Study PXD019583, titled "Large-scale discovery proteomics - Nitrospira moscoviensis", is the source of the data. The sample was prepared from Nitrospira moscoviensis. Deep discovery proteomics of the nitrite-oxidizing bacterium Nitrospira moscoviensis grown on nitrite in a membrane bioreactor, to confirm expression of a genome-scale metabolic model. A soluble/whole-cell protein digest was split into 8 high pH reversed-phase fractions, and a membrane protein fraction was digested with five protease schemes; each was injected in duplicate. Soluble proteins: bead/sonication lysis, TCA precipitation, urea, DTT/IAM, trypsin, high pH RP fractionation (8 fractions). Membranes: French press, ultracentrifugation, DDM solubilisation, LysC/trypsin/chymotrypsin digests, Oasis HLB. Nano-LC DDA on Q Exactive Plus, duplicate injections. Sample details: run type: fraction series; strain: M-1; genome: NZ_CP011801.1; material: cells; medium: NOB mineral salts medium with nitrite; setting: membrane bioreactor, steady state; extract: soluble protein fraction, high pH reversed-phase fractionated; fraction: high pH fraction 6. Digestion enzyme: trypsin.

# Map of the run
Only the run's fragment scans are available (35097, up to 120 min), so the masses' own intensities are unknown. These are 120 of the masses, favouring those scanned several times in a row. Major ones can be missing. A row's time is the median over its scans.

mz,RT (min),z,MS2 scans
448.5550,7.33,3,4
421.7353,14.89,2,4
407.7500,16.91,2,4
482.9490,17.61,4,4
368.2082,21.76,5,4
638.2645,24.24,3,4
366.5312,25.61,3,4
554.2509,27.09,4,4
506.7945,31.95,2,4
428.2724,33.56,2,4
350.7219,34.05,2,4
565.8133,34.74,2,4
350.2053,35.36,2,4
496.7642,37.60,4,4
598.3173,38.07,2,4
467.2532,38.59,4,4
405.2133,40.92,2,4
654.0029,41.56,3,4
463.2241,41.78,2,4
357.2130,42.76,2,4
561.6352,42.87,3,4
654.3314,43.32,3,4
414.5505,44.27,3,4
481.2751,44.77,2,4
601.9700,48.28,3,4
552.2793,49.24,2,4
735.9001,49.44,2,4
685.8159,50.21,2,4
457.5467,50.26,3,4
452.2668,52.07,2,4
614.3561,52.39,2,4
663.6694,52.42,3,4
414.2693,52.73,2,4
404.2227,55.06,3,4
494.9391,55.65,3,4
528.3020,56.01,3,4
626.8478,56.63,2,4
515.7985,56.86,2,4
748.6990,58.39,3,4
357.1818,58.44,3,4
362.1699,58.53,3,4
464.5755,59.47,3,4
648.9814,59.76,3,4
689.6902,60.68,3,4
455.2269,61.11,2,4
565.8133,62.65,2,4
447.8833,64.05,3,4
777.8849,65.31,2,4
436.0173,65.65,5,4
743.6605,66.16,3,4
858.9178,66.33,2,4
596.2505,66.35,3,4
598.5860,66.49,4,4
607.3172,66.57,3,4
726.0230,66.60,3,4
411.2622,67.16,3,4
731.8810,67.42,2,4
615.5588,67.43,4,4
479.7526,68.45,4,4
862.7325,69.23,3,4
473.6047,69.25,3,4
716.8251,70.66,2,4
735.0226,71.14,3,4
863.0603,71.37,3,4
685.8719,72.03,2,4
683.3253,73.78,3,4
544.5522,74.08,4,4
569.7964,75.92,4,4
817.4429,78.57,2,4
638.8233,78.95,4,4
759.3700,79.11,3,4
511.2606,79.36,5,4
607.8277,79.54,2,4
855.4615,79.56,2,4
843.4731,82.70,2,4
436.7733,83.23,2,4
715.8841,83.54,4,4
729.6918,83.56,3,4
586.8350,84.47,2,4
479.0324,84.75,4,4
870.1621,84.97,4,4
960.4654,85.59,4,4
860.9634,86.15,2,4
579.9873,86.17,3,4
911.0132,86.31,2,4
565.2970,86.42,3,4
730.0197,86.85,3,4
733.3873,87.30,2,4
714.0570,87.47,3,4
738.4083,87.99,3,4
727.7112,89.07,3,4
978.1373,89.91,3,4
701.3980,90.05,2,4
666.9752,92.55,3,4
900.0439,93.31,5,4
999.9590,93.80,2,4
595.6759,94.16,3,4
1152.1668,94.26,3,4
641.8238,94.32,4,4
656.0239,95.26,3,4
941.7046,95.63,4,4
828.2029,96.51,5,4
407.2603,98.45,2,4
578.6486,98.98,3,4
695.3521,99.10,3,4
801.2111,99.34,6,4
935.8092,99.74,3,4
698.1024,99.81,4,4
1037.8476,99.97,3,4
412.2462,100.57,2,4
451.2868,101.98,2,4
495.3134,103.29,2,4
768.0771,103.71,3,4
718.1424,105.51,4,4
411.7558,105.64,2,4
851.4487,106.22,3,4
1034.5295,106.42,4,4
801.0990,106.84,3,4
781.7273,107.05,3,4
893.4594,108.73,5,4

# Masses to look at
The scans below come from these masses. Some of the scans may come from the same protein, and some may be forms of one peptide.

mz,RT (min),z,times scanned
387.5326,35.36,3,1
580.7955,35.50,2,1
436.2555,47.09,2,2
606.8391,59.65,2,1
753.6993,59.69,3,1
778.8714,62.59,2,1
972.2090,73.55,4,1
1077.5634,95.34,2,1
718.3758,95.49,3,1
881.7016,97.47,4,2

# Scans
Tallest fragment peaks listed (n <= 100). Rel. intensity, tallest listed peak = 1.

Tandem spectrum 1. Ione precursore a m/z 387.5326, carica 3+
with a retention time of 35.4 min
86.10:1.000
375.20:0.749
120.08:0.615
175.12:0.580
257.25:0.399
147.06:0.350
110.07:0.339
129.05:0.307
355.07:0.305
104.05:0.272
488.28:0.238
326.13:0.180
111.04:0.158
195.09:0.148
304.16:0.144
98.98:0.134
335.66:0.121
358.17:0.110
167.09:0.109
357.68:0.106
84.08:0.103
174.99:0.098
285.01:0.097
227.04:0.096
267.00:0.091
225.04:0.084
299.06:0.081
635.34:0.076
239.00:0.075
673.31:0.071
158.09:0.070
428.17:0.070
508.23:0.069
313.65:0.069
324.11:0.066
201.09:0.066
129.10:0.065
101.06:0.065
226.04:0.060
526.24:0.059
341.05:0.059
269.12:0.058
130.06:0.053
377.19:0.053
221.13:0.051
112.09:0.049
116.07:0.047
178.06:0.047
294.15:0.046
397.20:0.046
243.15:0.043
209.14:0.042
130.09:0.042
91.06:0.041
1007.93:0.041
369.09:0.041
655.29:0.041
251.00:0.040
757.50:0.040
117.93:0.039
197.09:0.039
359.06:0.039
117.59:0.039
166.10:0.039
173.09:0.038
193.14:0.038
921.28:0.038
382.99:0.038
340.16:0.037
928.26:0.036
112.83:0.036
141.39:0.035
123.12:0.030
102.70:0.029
Matches:
1. MGHVTFLAER, probability 99%
Protein: N5-carboxyaminoimidazole ribonucleotide synthase (purK, A0A0K2GJ53)
Peak assignments: [(86.10, "Imm-L/I"), (104.05, "Imm-M"), (110.07, "Imm-H"), (112.09, "Imm-R-17"), (120.08, "Imm-F"), (158.09, "y1-17"), (167.09, "internal GH-28"), (173.09, "internal AE-28"), (175.12, "y1"), (195.09, "internal GH"), (201.09, "internal AE"), (294.15, "internal GHV"), (304.16, "y2"), (326.13, "b3"), (358.17, "y3-17"), (375.20, "y3"), (488.28, "y4"), (508.23, "b5-18"), (526.24, "b5"), (635.34, "y5"), (655.29, "b6-18"), (673.31, "b6")]

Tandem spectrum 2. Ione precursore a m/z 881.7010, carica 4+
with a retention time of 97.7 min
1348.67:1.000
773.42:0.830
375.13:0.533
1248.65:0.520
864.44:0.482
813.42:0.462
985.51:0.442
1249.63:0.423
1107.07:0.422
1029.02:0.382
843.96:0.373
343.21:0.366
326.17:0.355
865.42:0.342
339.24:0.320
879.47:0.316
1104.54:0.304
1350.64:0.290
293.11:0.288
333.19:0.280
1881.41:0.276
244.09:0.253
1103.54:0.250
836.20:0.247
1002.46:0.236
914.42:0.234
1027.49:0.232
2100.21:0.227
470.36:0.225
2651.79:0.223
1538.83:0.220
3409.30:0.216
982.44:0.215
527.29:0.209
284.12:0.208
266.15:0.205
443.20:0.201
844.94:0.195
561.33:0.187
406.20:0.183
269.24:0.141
Matches:
1. QDMITPDLLPSVGVSPDAPLKPLTEAKEEFER with an M+1 precursor, probability 90%
Protein: Putative DNA-binding response regulator in two-component system (yfhA, A0A0K2GCF9)
Peak assignments: [(244.09, "b2"), (284.12, "internal PDA"), (326.17, "internal PDL"), (339.24, "internal PLK"), (375.13, "b3"), (843.96, "y14(2+)"), (879.47, "y15(2+)"), (914.42, "b8"), (985.51, "y17(2+)"), (1027.49, "b9"), (1029.02, "y18(2+)"), (1107.07, "y20(2+)"), (1248.65, "y23(2+)"), (1348.67, "y11"), (1350.64, "b13-17")]

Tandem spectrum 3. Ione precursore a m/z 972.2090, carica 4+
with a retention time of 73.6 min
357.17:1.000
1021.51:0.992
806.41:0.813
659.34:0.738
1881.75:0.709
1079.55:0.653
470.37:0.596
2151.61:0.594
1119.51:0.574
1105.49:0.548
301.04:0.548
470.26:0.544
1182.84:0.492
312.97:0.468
Matches:
1. DGALLINEIAPRPHNSGHYTLDAC(+57.02)SC(+57.02)SQFEQQVR with an M+2 precursor, probability 50%
2. anything else, probability 50%
Protein: N5-carboxyaminoimidazole ribonucleotide synthase (purK, A0A0K2GJ53), if the peptide is right
Peak assignments: [(357.17, "b4"), (470.26, "b5"), (659.34, "y5"), (806.41, "y6"), (1021.51, "y8")]

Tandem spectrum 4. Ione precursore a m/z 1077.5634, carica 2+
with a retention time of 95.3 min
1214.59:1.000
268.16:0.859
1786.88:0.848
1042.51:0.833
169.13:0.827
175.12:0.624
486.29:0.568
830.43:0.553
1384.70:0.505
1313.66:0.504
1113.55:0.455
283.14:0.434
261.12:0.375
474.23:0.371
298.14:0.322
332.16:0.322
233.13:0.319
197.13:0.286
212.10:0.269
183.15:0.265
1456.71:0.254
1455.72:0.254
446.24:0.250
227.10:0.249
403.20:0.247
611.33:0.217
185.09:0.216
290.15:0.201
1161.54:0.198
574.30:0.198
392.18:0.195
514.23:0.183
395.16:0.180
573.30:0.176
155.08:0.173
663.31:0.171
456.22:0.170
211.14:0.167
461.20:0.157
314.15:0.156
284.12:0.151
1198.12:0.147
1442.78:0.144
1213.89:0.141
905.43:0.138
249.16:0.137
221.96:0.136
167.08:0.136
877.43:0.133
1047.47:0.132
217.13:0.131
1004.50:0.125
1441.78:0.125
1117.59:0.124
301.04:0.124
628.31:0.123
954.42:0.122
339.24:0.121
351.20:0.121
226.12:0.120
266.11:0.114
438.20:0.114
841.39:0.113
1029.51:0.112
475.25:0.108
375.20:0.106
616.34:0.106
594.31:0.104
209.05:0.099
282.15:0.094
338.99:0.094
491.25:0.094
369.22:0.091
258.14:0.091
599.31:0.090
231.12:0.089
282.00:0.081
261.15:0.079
Matches:
1. GLPVPSFAAVTAPDALAEAAER with an M+1 precursor, probability 99%
Protein: N5-carboxyaminoimidazole ribonucleotide synthase (purK, A0A0K2GJ53)
Peak assignments: [(175.12, "y1"), (268.16, "b3"), (284.12, "internal APD"), (290.15, "internal FAA"), (314.15, "internal PSF-18"), (332.16, "internal PSF"), (375.20, "y3"), (403.20, "internal PSFA"), (446.24, "y4"), (474.23, "internal PSFAA"), (573.30, "internal PSFAAV"), (574.30, "internal PSFAAV isotope"), (628.31, "y6-18"), (830.43, "y8"), (1042.51, "y10"), (1113.55, "y11"), (1214.59, "y12"), (1313.66, "y13"), (1384.70, "y14"), (1455.72, "y15"), (1456.71, "y15 isotope"), (1786.88, "y18")]

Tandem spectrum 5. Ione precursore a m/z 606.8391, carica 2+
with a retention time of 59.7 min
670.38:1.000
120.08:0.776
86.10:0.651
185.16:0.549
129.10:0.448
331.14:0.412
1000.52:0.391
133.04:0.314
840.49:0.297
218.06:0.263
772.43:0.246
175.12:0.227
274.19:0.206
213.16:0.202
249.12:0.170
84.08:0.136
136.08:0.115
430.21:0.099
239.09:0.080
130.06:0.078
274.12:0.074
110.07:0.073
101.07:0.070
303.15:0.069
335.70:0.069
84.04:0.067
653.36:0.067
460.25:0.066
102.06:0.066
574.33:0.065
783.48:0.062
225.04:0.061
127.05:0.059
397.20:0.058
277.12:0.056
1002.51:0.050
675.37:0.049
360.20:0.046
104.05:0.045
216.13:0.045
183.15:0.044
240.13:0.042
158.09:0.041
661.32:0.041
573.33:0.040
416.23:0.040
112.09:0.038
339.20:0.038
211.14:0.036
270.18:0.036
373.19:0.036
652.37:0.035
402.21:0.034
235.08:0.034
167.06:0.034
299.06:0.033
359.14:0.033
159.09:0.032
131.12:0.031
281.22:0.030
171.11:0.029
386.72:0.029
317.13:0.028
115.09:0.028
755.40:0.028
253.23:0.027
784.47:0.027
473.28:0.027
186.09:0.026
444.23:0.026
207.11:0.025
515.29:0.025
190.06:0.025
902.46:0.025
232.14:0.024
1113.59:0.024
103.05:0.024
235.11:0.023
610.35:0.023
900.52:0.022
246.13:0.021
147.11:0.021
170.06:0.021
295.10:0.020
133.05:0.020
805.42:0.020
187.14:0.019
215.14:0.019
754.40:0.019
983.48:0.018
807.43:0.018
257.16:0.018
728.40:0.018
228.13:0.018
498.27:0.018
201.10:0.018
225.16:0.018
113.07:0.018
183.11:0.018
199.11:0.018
Matches:
1. VLC(+57.02)GLPLGEVR, probability 99%
Protein: N5-carboxyaminoimidazole ribonucleotide synthase (purK, A0A0K2GJ53)
Peak assignments: [(84.04, "Imm-E-18"), (86.10, "Imm-L/I"), (102.06, "Imm-E"), (112.09, "Imm-R-17"), (133.04, "Imm-C(cam)"), (158.09, "y1-17"), (171.11, "internal GL"), (175.12, "y1"), (183.15, "internal LP-28"), (185.16, "a2"), (190.06, "internal C(+57.02)G-28"), (211.14, "internal LP"), (213.16, "b2"), (218.06, "internal C(+57.02)G"), (246.13, "internal LC(+57.02)-28"), (257.16, "y2-17"), (274.12, "internal LC(+57.02)"), (274.19, "y2"), (331.14, "internal LC(+57.02)G"), (335.70, "y6(2+)"), (373.19, "b3"), (397.20, "internal PLGE"), (402.21, "a4"), (430.21, "b4"), (444.23, "internal LC(+57.02)GL"), (460.25, "y4"), (573.33, "y5"), (652.37, "y6-18"), (653.36, "y6-17"), (670.38, "y6"), (840.49, "y8"), (1000.52, "y9"), (1113.59, "y10")]

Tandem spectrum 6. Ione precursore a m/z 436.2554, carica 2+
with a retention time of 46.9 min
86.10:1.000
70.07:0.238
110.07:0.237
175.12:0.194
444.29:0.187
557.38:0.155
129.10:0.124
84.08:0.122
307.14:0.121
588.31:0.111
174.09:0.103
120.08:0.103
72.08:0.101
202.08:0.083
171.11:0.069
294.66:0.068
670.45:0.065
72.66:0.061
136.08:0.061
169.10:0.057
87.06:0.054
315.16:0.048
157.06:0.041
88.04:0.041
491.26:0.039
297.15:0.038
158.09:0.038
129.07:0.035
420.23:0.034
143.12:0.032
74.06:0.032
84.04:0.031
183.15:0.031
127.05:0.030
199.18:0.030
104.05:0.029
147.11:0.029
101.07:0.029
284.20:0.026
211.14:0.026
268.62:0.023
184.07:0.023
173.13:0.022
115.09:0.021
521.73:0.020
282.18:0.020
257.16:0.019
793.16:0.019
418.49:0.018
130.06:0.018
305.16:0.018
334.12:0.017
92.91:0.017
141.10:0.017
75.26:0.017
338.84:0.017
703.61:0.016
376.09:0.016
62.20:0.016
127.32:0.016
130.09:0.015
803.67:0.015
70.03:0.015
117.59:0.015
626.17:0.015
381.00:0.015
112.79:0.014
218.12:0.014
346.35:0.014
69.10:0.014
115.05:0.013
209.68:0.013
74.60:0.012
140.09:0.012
Matches:
1. LGLPALC(+57.02)K, probability 99%
Protein: N5-carboxyaminoimidazole ribonucleotide synthase (purK, A0A0K2GJ53)
Peak assignments: [(70.07, "Imm-P"), (84.08, "Imm-K-17"), (86.10, "Imm-L/I"), (129.10, "y1-18"), (130.09, "y1-17"), (143.12, "a2"), (147.11, "y1"), (171.11, "b2"), (282.18, "internal LPA"), (284.20, "b3"), (294.66, "y5(2+)"), (307.14, "y2"), (420.23, "y3"), (491.26, "y4"), (588.31, "y5")]

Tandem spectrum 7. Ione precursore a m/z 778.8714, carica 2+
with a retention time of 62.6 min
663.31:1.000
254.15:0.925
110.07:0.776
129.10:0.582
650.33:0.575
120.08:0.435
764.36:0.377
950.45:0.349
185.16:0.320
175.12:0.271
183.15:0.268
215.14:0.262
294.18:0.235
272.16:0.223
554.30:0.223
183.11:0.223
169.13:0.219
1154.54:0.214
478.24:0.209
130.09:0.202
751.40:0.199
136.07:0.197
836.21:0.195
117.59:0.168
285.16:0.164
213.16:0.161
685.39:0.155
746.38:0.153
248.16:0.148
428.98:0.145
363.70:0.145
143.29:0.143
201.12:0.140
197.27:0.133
Matches:
1. LSAMGFSVTPC(+57.02)TTGK, probability 90%
Protein: Putative DNA-binding response regulator in two-component system (yfhA, A0A0K2GCF9)
Peak assignments: [(120.08, "Imm-F"), (129.10, "y1-18"), (130.09, "y1-17"), (183.11, "b2-18"), (201.12, "b2"), (254.15, "b3-18"), (272.16, "b3"), (663.31, "y6"), (764.36, "y7"), (950.45, "y9"), (1154.54, "y11")]

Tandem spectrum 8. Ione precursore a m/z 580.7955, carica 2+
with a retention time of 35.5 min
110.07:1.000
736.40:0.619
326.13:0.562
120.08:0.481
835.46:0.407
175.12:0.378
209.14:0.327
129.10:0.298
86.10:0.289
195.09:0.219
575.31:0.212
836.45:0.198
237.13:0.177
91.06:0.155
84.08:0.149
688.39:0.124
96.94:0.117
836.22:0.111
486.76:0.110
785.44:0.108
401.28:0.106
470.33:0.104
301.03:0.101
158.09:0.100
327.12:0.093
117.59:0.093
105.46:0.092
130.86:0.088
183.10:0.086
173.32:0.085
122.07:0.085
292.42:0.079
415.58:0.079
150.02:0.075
Matches:
1. MGHVTFLAER, probability 90%
Protein: N5-carboxyaminoimidazole ribonucleotide synthase (purK, A0A0K2GJ53)
Peak assignments: [(86.10, "Imm-L/I"), (110.07, "Imm-H"), (120.08, "Imm-F"), (158.09, "y1-17"), (175.12, "y1"), (195.09, "internal GH"), (209.14, "internal HV-28"), (237.13, "internal HV"), (326.13, "b3"), (486.76, "y8(2+)"), (736.40, "y6"), (835.46, "y7")]

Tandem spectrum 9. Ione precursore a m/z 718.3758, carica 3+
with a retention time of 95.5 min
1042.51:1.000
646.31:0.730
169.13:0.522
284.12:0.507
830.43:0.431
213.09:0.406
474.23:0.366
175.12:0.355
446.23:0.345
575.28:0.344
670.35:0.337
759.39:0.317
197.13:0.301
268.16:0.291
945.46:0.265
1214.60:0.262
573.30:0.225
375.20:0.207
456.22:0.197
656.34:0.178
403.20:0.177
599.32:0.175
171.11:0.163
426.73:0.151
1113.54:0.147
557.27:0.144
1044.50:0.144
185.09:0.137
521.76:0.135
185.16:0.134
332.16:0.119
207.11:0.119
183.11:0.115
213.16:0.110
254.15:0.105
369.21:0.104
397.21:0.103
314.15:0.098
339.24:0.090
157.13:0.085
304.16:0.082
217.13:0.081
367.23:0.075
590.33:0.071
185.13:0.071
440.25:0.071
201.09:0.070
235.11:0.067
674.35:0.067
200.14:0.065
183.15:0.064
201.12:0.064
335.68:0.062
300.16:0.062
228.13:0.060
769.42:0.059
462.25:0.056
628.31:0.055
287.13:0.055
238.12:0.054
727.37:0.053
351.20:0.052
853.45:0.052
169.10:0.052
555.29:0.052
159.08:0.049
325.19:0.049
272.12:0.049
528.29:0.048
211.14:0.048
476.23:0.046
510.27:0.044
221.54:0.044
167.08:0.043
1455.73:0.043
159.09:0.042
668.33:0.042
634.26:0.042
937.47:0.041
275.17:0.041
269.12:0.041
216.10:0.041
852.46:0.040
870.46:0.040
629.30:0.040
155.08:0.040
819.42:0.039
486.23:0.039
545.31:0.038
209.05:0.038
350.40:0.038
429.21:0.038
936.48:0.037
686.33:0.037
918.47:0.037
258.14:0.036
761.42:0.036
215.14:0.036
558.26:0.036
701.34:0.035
Matches:
1. GLPVPSFAAVTAPDALAEAAER, probability 99%
Protein: N5-carboxyaminoimidazole ribonucleotide synthase (purK, A0A0K2GJ53)
Peak assignments: [(157.13, "internal AL-28"), (167.08, "internal PS-18"), (169.10, "internal AP"), (169.13, "internal PV-28"), (171.11, "b2"), (175.12, "y1"), (183.11, "internal VT-18"), (183.15, "internal LP-28"), (185.09, "internal PS"), (185.13, "internal AL"), (197.13, "internal PV"), (201.09, "internal AE"), (201.12, "internal VT"), (207.11, "internal SF-28"), (211.14, "internal LP"), (213.09, "internal PD"), (235.11, "internal SF"), (268.16, "b3"), (272.12, "internal AEA"), (284.12, "internal APD"), (287.13, "y2-17"), (304.16, "y2"), (314.15, "internal PSF-18"), (332.16, "internal PSF"), (339.24, "a4"), (367.23, "b4"), (369.21, "internal VTAP"), (375.20, "y3"), (397.21, "internal PDAL"), (403.20, "internal PSFA"), (429.21, "y4-17"), (446.23, "y4"), (474.23, "internal PSFAA"), (521.76, "y10(2+)"), (557.27, "y11(2+)"), (573.30, "internal PSFAAV"), (575.28, "y5"), (599.32, "internal PVPSFA"), (628.31, "y6-18"), (646.31, "y6"), (759.39, "y7"), (769.42, "b8"), (830.43, "y8"), (945.46, "y9"), (1042.51, "y10"), (1113.54, "y11"), (1214.60, "y12"), (1455.73, "y15")]

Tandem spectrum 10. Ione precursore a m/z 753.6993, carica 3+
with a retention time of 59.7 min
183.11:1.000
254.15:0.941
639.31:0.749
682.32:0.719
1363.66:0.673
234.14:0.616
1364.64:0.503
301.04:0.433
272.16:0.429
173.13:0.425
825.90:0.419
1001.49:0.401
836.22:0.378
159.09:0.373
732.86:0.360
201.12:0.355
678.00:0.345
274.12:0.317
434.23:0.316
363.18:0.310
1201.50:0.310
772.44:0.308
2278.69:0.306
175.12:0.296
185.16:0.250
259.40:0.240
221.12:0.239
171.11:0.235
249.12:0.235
Matches:
1. LSAMGFSVTPC(+57.02)TTGKDAVAESK with an M+2 precursor, probability 90%
Protein: Putative DNA-binding response regulator in two-component system (yfhA, A0A0K2GCF9)
Peak assignments: [(171.11, "internal AV"), (173.13, "a2"), (183.11, "b2-18"), (201.12, "b2"), (234.14, "y2"), (254.15, "b3-18"), (272.16, "b3"), (434.23, "y4"), (682.32, "y13(2+)"), (732.86, "y14(2+)"), (825.90, "y16(2+)"), (1363.66, "y13")]

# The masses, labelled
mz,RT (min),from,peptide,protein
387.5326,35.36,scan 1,MGHVTFLAER,purK
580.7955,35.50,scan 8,MGHVTFLAER,purK
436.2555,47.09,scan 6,LGLPALC(+57.02)K,purK
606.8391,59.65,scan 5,VLC(+57.02)GLPLGEVR,purK
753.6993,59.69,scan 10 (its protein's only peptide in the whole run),LSAMGFSVTPC(+57.02)TTGKDAVAESK with an M+2 precursor,yfhA (rests on one peptide)
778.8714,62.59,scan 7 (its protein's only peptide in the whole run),LSAMGFSVTPC(+57.02)TTGK,yfhA (rests on one peptide)
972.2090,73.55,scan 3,DGALLINEIAPRPHNSGHYTLDAC(+57.02)SC(+57.02)SQFEQQVR with an M+2 precursor (uncertain),"purK, if the peptide is right"
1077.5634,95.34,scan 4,GLPVPSFAAVTAPDALAEAAER with an M+1 precursor,purK
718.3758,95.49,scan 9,GLPVPSFAAVTAPDALAEAAER,purK
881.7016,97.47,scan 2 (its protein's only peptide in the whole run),QDMITPDLLPSVGVSPDAPLKPLTEAKEEFER with an M+1 precursor,yfhA (rests on one peptide)

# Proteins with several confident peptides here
- Scans 1, 4, 5, 6, 8 and 9: 4 peptides of N5-carboxyaminoimidazole ribonucleotide synthase (purK, A0A0K2GJ53). These scans cover residues 109-138, 291-301 and 349-358 of its 377 residues. Scan 3 may belong here too.
- Scans 2, 7 and 10: 3 peptides of Putative DNA-binding response regulator in two-component system (yfhA, A0A0K2GCF9). These scans cover residues 23-44 and 377-408 of its 474 residues.